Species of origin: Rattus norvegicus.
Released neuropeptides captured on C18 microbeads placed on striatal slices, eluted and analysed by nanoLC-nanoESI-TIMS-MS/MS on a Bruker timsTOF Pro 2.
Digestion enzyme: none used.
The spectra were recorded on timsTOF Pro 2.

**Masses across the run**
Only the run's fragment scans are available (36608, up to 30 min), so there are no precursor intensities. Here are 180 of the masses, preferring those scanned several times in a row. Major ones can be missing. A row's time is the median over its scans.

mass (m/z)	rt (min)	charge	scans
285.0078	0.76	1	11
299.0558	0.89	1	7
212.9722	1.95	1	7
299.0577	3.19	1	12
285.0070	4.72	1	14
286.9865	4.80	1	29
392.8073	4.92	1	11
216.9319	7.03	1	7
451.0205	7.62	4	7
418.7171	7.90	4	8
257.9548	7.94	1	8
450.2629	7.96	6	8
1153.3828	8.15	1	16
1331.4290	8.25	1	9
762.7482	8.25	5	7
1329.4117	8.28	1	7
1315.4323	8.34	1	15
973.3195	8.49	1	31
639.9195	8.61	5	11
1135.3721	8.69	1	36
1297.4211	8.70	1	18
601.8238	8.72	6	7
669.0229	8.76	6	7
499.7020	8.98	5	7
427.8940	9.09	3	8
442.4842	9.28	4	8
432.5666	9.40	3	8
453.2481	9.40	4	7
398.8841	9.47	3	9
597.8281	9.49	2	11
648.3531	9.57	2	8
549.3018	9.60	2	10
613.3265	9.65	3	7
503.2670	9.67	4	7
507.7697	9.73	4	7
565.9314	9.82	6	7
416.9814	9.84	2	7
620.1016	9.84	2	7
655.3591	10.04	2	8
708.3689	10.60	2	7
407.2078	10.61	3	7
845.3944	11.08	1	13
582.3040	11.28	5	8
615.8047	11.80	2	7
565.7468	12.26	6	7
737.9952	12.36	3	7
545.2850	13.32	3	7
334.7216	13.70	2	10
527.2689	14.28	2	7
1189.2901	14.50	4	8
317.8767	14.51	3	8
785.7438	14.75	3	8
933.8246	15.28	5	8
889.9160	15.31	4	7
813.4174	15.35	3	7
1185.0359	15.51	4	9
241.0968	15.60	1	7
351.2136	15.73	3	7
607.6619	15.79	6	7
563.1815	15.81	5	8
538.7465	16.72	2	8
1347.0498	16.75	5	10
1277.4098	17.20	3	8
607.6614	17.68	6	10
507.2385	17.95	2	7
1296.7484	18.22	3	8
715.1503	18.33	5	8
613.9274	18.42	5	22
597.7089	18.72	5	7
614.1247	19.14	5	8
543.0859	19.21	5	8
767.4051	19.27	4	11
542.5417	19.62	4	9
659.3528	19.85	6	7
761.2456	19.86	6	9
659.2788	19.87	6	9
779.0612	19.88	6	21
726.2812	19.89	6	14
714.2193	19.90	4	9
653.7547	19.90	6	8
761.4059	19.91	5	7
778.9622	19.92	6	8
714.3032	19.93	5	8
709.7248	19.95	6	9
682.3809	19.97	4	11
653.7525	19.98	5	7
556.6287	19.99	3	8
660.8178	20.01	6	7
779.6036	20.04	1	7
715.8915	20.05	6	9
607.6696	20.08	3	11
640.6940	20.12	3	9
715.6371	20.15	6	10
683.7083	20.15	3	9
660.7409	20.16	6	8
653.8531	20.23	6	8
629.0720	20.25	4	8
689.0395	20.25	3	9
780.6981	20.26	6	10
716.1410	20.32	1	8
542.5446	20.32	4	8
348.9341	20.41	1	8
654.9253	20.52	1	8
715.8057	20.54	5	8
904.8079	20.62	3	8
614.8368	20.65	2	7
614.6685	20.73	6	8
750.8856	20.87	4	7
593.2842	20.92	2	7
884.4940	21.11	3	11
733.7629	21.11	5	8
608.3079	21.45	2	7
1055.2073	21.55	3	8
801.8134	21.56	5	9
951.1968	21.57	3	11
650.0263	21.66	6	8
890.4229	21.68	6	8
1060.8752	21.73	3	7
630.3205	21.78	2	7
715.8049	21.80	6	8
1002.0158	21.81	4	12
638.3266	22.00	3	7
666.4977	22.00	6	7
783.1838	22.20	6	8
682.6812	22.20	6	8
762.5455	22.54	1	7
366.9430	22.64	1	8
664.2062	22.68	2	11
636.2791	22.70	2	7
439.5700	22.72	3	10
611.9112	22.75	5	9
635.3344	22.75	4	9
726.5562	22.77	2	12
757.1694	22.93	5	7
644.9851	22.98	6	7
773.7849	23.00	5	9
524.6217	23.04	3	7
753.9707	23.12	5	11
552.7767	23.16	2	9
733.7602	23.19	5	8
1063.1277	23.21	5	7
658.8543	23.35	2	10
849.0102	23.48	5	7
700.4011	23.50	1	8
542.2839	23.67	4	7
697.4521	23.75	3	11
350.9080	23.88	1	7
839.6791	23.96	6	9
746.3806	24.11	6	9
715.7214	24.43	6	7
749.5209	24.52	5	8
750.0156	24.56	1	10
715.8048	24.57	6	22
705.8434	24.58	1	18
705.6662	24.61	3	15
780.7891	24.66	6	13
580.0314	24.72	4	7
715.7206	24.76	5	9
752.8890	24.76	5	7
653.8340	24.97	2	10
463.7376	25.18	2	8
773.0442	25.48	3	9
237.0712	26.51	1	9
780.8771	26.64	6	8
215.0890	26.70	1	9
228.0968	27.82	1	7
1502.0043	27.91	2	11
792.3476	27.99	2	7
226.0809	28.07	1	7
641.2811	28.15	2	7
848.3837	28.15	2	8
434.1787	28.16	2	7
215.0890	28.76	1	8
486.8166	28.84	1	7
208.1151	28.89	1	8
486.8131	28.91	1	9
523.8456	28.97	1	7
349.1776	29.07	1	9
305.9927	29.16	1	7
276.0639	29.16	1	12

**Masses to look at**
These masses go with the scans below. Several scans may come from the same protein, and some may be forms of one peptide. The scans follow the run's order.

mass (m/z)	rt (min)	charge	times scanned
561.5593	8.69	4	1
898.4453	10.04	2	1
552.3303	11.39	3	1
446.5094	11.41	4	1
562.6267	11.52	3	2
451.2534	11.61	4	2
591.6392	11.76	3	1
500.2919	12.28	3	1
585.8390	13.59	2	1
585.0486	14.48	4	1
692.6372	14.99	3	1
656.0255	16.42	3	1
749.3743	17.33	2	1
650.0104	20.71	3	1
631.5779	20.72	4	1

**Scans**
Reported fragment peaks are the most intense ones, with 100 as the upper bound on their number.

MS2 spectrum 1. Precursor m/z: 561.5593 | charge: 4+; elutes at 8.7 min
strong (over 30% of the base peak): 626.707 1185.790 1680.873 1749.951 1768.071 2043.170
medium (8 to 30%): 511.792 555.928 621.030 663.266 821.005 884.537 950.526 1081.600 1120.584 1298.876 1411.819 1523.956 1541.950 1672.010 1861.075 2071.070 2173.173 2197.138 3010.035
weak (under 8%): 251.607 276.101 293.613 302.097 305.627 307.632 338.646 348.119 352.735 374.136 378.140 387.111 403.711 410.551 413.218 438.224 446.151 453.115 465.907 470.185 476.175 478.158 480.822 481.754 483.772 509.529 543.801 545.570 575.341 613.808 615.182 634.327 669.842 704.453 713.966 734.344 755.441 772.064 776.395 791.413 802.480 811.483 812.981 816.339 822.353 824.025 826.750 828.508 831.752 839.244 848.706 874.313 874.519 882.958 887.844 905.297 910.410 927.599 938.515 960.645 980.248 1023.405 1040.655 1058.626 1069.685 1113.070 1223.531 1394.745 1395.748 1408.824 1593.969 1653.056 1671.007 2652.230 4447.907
Interpretation: AEM(+15.99)QPEDGALPKKKTKSKLK
Confidence: near certain, 99%
Close rivals: none
Identified fragments: 302.10 -> internal EDG, 348.12 -> b3, 352.74 -> y6^2, 470.19 -> internal QPED, 476.18 -> b4, 480.82 -> y8^2, 543.80 -> y19^4, 704.45 -> y6, 713.97 -> y13^2, 874.31 -> b8, 884.54 -> y16^2, 960.65 -> y8, 1185.79 -> y10, 1298.88 -> y11, 1523.96 -> y14-H2O, 1541.95 -> y14, 1671.01 -> y15, 1768.07 -> y16, 2043.17 -> y18

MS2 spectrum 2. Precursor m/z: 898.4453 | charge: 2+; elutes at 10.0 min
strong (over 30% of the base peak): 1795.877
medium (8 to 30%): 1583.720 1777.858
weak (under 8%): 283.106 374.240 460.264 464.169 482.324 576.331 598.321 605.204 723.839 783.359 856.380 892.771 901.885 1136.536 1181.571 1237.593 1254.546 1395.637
Interpretation: IVTSSAGTGTTEDTEAKK
Confidence: toss-up, 60%
Close rivals: something else (toss-up, 40%)
Identified fragments: 576.33 -> y5, 598.32 -> b7-H2O, 783.36 -> y16-H2O^2, 1237.59 -> y12, 1395.64 -> y14, 1583.72 -> y16, 1795.88 -> parent

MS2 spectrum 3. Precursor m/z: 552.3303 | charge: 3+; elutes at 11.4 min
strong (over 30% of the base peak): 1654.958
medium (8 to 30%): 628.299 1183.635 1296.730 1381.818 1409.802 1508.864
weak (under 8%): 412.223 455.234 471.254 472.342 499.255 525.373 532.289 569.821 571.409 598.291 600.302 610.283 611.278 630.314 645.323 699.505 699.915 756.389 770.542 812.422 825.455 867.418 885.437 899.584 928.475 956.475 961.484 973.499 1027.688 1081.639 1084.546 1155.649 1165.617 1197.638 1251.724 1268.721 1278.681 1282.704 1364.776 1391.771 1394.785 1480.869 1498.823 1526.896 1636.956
Interpretation: RTPGSEKEAKVILVK
Confidence: near certain, 99%
Close rivals: none
Identified fragments: 412.22 -> b4, 472.34 -> y4, 499.26 -> b5, 571.41 -> y5, 600.30 -> a6, 610.28 -> b6-H2O, 611.28 -> b6-NH3, 628.30 -> b6, 699.51 -> y6, 756.39 -> b7, 770.54 -> y7, 867.42 -> b8-H2O, 885.44 -> b8, 899.58 -> y8, 928.48 -> a9, 956.48 -> b9, 1027.69 -> y9, 1084.55 -> b10, 1155.65 -> a11, 1165.62 -> b11-H2O, 1183.64 -> b11, 1268.72 -> a12, 1278.68 -> b12-H2O, 1296.73 -> b12, 1381.82 -> a13, 1391.77 -> b13-H2O, 1409.80 -> b13, 1480.87 -> y14-H2O, 1508.86 -> b14, 1654.96 -> parent

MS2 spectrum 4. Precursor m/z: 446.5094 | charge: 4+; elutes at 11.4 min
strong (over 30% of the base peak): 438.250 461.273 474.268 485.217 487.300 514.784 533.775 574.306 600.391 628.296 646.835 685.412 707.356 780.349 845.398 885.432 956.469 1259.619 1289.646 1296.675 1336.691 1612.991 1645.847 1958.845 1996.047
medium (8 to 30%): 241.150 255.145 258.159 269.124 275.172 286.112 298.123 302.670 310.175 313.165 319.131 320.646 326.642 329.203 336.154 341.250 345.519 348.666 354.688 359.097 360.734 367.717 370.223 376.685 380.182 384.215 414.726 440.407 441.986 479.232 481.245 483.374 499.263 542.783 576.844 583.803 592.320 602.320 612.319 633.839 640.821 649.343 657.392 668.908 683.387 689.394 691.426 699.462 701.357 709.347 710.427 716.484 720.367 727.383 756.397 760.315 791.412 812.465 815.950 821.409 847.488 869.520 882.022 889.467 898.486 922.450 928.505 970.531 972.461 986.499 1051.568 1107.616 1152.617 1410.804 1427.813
Against scan 3, this peptide measures about 128.04 Da heavier. Recurring here: scan 3's b5, b6, b7, b8 and b9. Moved by the same mass: that scan's y4 to 600.39 (y5 here), y5 to 699.46 (y6 here).
Interpretation: RTPGSEKEAKVILVKQ
Confidence: near certain, 99%
Close rivals: none
Identified fragments: 258.16 -> b2, 275.17 -> y2, 341.25 -> internal KVI, 481.25 -> b5-H2O, 487.30 -> y4, 499.26 -> b5, 533.78 -> b10-H2O^2, 542.78 -> b10^2, 583.80 -> b11-NH3^2, 592.32 -> b11^2, 600.39 -> y5, 628.30 -> b6, 699.46 -> y6, 756.40 -> b7, 885.43 -> b8, 956.47 -> b9, 1296.68 -> b12, 1410.80 -> y13-H2O

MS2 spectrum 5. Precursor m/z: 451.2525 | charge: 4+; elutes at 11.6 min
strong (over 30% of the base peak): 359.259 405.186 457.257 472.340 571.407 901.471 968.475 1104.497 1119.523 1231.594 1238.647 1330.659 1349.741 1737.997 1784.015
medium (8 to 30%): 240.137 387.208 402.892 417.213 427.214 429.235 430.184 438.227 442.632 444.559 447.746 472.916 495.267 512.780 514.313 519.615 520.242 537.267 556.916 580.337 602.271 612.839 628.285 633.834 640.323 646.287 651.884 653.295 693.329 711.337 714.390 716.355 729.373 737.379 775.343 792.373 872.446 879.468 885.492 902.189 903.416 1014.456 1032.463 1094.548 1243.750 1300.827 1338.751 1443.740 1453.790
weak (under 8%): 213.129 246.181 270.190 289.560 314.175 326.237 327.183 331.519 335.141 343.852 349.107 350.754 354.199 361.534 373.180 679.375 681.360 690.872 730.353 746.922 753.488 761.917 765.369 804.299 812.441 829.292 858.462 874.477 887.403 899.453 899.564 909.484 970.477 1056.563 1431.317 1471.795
Compared with scan 3, this peptide measures about 147.01 Da heavier. The peaks in common include that scan's y4, y5 and y8. Moved by the same mass: scan 3's b7 to 903.42 (b8 here), b8 to 1032.46 (b9 here), b11 to 1330.66 (b12 here), b12 to 1443.74 (b13 here).
Interpretation: M(+15.99)RTPGSEKEAKVILVK
Confidence: near certain, 99%
Close rivals: none
Identified fragments: 246.18 -> y2, 326.24 -> internal VIL, 359.26 -> y3, 405.19 -> b3, 472.34 -> y4, 495.27 -> b5-CH4SO, 519.62 -> b14^3, 571.41 -> y5, 628.29 -> b6-H2O, 646.29 -> b6, 711.34 -> b7-CH4SO, 775.34 -> b7, 899.56 -> y8, 903.42 -> b8, 968.48 -> b9-CH4SO, 1014.46 -> b9-H2O, 1032.46 -> b9, 1231.59 -> b11, 1243.75 -> y11, 1330.66 -> b12, 1443.74 -> b13

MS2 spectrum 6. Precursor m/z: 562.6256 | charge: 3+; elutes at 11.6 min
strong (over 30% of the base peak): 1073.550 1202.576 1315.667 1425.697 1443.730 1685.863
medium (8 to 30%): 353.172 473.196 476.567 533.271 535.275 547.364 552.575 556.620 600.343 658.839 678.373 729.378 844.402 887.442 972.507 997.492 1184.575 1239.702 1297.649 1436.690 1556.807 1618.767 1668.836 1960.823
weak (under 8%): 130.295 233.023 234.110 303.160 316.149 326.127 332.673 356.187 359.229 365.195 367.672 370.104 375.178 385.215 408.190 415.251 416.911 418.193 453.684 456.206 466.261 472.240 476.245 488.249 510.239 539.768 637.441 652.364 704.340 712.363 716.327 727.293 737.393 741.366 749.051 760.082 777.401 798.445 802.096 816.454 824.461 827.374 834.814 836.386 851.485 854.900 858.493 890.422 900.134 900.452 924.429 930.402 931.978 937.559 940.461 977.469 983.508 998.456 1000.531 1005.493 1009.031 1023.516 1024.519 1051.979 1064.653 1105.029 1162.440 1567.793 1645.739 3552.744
Interpretation: EIQIETKDEKRPEA
Confidence: near certain, 99%
Close rivals: none
Identified fragments: 316.15 -> y3, 353.17 -> b3-H2O, 356.19 -> y6-H2O^2, 365.20 -> y6^2, 466.26 -> b4-H2O, 472.24 -> y4, 556.62 -> parent-H2O^3, 600.34 -> y5, 712.36 -> y6-NH3, 729.38 -> y6, 824.46 -> b7-H2O, 827.37 -> y7-NH3, 844.40 -> y7, 940.46 -> b8-NH3, 972.51 -> y8, 1073.55 -> y9, 1184.58 -> y10-H2O, 1202.58 -> y10, 1297.65 -> y11-H2O, 1315.67 -> y11, 1425.70 -> y12-H2O, 1443.73 -> y12, 1556.81 -> y13, 1685.86 -> parent

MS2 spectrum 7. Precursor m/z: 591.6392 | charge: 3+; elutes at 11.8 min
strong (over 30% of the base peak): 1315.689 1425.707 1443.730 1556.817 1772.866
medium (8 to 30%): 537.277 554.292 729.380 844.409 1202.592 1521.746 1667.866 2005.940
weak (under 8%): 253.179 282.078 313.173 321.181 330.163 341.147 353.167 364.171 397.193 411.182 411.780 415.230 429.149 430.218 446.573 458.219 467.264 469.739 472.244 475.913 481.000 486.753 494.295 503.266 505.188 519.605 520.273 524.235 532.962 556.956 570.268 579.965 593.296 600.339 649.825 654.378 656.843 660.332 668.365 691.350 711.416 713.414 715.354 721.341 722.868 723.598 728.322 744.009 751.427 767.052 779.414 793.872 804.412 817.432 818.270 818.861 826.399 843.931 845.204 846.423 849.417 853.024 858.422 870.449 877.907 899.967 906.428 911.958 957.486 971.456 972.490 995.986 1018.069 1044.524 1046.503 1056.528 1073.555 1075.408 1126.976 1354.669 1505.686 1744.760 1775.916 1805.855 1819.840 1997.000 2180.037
Relative to scan 6, this peptide measures about 87.04 Da heavier. The peaks in common include scan 6's y6, y7, y8, y9, y10, y11, y12 and y13.
Interpretation: SEIQIETKDEKRPEA
Confidence: near certain, 99%
Close rivals: none
Identified fragments: 330.16 -> b3, 458.22 -> b4, 472.24 -> y4, 486.75 -> y8^2, 519.61 -> y13^3, 537.28 -> y9^2, 593.30 -> y10-NH3^2, 600.34 -> y5, 649.83 -> y11-NH3^2, 729.38 -> y6, 826.40 -> y7-H2O, 844.41 -> y7, 972.49 -> y8, 1044.52 -> b9, 1056.53 -> y9-NH3, 1073.56 -> y9, 1202.59 -> y10, 1315.69 -> y11, 1425.71 -> y12-H2O, 1443.73 -> y12, 1556.82 -> y13, 1667.87 -> y14-H2O, 1772.87 -> parent

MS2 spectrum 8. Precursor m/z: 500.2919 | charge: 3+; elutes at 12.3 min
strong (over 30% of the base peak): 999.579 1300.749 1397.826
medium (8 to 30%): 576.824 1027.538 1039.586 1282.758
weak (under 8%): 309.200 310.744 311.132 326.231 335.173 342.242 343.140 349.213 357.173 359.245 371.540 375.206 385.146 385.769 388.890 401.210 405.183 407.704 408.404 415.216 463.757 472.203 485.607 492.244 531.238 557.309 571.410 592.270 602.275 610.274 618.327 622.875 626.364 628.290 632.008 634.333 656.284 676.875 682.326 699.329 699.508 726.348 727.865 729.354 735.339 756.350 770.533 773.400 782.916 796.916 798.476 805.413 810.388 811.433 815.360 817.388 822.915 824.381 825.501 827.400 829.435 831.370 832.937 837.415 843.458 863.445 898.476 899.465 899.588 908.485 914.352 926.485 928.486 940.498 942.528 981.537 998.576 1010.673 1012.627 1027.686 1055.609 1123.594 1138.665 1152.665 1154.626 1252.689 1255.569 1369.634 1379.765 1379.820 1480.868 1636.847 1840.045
Against scan 3, this peptide measures about 156.12 Da lighter. Shared peaks include that scan's y5, y6, y7, y8 and y9. Shifted by that mass: that scan's b11 to 1027.54 (b10 here).
Interpretation: TPGSEKEAKVILVK
Confidence: near certain, 99%
Close rivals: none
Identified fragments: 342.24 -> y3-NH3, 385.77 -> y7^2, 472.20 -> b5, 571.41 -> y5, 618.33 -> b12-H2O^2, 628.29 -> internal PGSEKE, 676.88 -> b13^2, 699.51 -> y6, 729.35 -> b7, 770.53 -> y7, 899.59 -> y8, 928.49 -> b9, 1010.67 -> y9-NH3, 1027.54 -> b10, 1027.69 -> y9, 1123.59 -> b11-NH3, 1282.76 -> y12-H2O, 1300.75 -> y12, 1379.82 -> y13-H2O, 1397.83 -> y13

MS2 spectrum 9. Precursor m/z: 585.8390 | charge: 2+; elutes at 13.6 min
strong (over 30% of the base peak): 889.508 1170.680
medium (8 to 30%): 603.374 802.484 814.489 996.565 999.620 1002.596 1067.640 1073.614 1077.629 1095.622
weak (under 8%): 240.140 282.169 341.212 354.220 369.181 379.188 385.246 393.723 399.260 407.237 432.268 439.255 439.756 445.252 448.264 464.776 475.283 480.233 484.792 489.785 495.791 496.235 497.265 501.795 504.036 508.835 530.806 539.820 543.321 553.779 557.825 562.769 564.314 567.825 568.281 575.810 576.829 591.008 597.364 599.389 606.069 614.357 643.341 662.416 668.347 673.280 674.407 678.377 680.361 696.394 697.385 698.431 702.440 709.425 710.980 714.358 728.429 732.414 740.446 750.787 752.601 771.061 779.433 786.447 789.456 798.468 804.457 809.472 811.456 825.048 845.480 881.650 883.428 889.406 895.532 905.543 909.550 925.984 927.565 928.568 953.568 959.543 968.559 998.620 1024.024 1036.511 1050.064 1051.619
Interpretation: PAISQAKKATVG
Confidence: near certain, 99%
Close rivals: none
Identified fragments: 282.17 -> b3, 399.26 -> internal AKKA, 439.26 -> b9-H2O^2, 439.76 -> b9-NH3^2, 445.25 -> y9^2, 448.26 -> b9^2, 475.28 -> y5, 480.23 -> b5-NH3, 489.79 -> b10-H2O^2, 497.27 -> b5, 501.80 -> y10^2, 539.82 -> b11-NH3^2, 576.83 -> parent-H2O^2, 603.37 -> y6, 674.41 -> y7, 678.38 -> b7-H2O, 696.39 -> b7, 802.48 -> y8, 889.51 -> y9, 895.53 -> b9, 996.57 -> b10, 1002.60 -> y10, 1067.64 -> a11, 1073.61 -> y11, 1077.63 -> b11-H2O, 1095.62 -> b11, 1170.68 -> parent

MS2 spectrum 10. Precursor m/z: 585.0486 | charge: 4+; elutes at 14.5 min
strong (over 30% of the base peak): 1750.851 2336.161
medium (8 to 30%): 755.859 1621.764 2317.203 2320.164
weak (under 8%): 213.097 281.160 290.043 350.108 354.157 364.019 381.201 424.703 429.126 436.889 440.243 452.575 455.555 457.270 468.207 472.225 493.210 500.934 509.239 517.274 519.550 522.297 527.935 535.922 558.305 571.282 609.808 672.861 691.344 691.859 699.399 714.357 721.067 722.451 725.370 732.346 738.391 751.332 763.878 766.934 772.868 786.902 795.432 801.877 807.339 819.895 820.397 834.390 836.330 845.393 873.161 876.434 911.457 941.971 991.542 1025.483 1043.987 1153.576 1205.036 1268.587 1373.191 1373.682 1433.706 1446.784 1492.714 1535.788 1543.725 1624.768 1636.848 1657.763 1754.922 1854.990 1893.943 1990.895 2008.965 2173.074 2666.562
Interpretation: KSIQEIQELDKDDESLRKY
Confidence: near certain, 99%
Close rivals: none
Identified fragments: 440.24 -> b4-NH3, 457.27 -> b4, 691.34 -> y11^2, 699.40 -> b6, 714.36 -> b12^2, 755.86 -> y12^2, 795.43 -> y6, 819.90 -> y13^2, 876.43 -> y14^2, 1025.48 -> y8, 1153.58 -> y9, 1268.59 -> y10, 1492.71 -> y12-H2O, 1621.76 -> y13-NH3, 2008.97 -> y16

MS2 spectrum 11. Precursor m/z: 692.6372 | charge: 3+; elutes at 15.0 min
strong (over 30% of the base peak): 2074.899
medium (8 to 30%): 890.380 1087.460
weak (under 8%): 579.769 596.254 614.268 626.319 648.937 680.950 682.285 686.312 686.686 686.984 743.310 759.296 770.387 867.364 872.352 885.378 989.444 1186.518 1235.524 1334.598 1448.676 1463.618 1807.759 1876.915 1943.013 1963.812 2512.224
Interpretation: GSKRDPEDSDVFEEDTHL
Confidence: very likely, 90%
Close rivals: none
Identified fragments: 596.25 -> y10^2, 614.27 -> y5, 743.31 -> y6, 872.35 -> y7-H2O, 885.38 -> b8, 890.38 -> y7, 989.44 -> y8, 1087.46 -> b10, 1186.52 -> b11, 1807.76 -> b16

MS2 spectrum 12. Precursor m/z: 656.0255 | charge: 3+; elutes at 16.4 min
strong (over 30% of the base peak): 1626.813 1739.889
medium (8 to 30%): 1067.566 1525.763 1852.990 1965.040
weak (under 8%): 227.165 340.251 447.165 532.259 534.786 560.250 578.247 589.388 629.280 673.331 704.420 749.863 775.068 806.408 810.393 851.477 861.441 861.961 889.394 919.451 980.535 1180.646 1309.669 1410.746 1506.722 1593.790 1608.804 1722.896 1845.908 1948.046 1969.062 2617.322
Interpretation: IIITDTEISEFDVKKSK
Confidence: near certain, 99%
Close rivals: none
Identified fragments: 340.25 -> b3, 447.17 -> internal TDTE, 589.39 -> y5, 704.42 -> y6, 851.48 -> y7, 861.44 -> y15-H2O^2, 861.96 -> y15-NH3^2, 980.54 -> y8, 1067.57 -> y9, 1180.65 -> y10, 1309.67 -> y11, 1410.75 -> y12, 1525.76 -> y13, 1608.80 -> y14-H2O, 1626.81 -> y14, 1722.90 -> y15-NH3, 1739.89 -> y15, 1852.99 -> y16

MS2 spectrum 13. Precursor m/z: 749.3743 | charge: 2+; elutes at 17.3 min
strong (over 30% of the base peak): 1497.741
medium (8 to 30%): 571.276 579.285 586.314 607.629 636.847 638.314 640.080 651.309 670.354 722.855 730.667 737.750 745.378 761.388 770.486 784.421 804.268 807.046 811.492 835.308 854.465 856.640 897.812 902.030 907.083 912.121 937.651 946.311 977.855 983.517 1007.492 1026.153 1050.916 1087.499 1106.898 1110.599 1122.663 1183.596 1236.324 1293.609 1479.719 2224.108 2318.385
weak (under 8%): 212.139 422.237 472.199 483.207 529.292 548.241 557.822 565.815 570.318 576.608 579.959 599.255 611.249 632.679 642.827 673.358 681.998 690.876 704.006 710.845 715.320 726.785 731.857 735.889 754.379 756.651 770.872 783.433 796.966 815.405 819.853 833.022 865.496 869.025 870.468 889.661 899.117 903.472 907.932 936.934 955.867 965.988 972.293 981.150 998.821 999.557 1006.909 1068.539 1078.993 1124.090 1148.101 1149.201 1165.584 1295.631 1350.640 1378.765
Interpretation: VSQAEEAIVGHTEK
Confidence: very likely, 90%
Close rivals: none
Identified fragments: 571.28 -> y5, 670.35 -> y6, 715.32 -> b7, 783.43 -> y7, 854.47 -> y8, 983.52 -> y9, 1165.58 -> y11-H2O, 1183.60 -> y11, 1293.61 -> y12-H2O, 1497.74 -> parent

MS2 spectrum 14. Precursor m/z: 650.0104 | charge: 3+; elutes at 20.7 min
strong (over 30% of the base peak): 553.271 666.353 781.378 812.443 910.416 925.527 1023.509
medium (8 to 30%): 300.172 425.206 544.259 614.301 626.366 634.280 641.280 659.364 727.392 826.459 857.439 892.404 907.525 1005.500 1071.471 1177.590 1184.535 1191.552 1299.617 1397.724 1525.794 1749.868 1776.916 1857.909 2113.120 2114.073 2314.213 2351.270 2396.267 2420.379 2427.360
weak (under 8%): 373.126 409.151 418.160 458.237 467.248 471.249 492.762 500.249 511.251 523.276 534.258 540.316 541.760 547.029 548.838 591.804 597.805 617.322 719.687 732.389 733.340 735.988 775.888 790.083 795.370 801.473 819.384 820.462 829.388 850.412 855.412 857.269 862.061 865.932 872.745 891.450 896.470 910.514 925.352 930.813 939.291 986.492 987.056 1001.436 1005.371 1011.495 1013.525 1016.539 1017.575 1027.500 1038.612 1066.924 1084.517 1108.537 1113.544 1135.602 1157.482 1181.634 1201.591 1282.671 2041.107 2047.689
Interpretation: VVLKDAEGILEDLQSYR
Confidence: near certain, 99%
Close rivals: none
Identified fragments: 373.13 -> internal DAEG, 425.21 -> y3, 553.27 -> y4, 626.37 -> b6, 666.35 -> y5, 781.38 -> y6, 812.44 -> b8, 892.40 -> y7-H2O, 907.53 -> b9-H2O, 910.42 -> y7, 925.53 -> b9, 1005.50 -> y8-H2O, 1023.51 -> y8, 1038.61 -> b10, 1282.67 -> b12, 1749.87 -> y15

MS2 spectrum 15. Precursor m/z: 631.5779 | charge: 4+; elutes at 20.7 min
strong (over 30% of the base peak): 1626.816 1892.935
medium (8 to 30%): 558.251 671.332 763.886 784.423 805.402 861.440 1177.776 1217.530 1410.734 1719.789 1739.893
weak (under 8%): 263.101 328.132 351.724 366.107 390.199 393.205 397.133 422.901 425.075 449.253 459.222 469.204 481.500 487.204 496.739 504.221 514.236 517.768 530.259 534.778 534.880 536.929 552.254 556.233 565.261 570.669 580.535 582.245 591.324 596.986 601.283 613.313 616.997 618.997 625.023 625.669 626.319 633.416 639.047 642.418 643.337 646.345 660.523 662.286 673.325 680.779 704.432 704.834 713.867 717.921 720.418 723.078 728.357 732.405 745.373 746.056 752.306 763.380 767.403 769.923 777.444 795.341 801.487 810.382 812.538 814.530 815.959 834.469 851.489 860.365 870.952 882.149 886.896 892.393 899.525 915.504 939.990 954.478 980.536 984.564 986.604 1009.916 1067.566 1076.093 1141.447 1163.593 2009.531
Compared with scan 12, the neutral mass is about 557.23 Da heavier. Recurring here: that scan's y6, y7, y8, y9, y12, y14 and y15.
Interpretation: M(+15.99)EPIAIIITDTEISEFDVKKSK
Confidence: near certain, 99%
Close rivals: none
Identified fragments: 469.20 -> b4-H2O, 530.26 -> a5, 558.25 -> b5, 643.34 -> a6, 646.35 -> y11-H2O^2, 671.33 -> b6, 704.43 -> y6, 720.42 -> b7-CH4SO, 763.38 -> y13^2, 784.42 -> b7, 805.40 -> y14-NH3^2, 834.47 -> y7-NH3, 851.49 -> y7, 861.44 -> y15-H2O^2, 980.54 -> y8, 1067.57 -> y9, 1163.59 -> y10-NH3, 1410.73 -> y12, 1626.82 -> y14, 1739.89 -> y15

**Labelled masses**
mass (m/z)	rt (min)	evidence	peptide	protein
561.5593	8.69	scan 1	AEM(+15.99)QPEDGALPKKKTKSKLK	Akap5
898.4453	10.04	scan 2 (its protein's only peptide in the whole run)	IVTSSAGTGTTEDTEAKK (uncertain)	Sarnp, if the peptide is right (rests on one peptide)
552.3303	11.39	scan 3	RTPGSEKEAKVILVK	Akap5
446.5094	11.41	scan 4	RTPGSEKEAKVILVKQ	Akap5
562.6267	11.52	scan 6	EIQIETKDEKRPEA	Akap5
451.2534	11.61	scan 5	M(+15.99)RTPGSEKEAKVILVK	Akap5
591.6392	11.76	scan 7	SEIQIETKDEKRPEA	Akap5
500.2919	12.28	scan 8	TPGSEKEAKVILVK	Akap5
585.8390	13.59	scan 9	PAISQAKKATVG	Akap5
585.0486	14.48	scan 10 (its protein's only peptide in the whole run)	KSIQEIQELDKDDESLRKY	Arhgdia (rests on one peptide)
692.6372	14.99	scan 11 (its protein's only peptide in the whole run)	GSKRDPEDSDVFEEDTHL	Podxl2 (rests on one peptide)
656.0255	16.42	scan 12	IIITDTEISEFDVKKSK	Akap5
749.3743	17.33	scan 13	VSQAEEAIVGHTEK	Akap5
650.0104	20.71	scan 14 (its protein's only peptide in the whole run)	VVLKDAEGILEDLQSYR	Cyrib (rests on one peptide)
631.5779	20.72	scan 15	M(+15.99)EPIAIIITDTEISEFDVKKSK	Akap5

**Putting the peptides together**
- Scans 1, 3, 4, 5, 6, 7, 8, 9, 12, 13 and 15: 11 peptides of A-kinase anchor protein 5 (Akap5, P24587). These scans cover residues 6-20, 101-120, 218-234, 380-391, 398-411 and 622-643 of its 714 residues.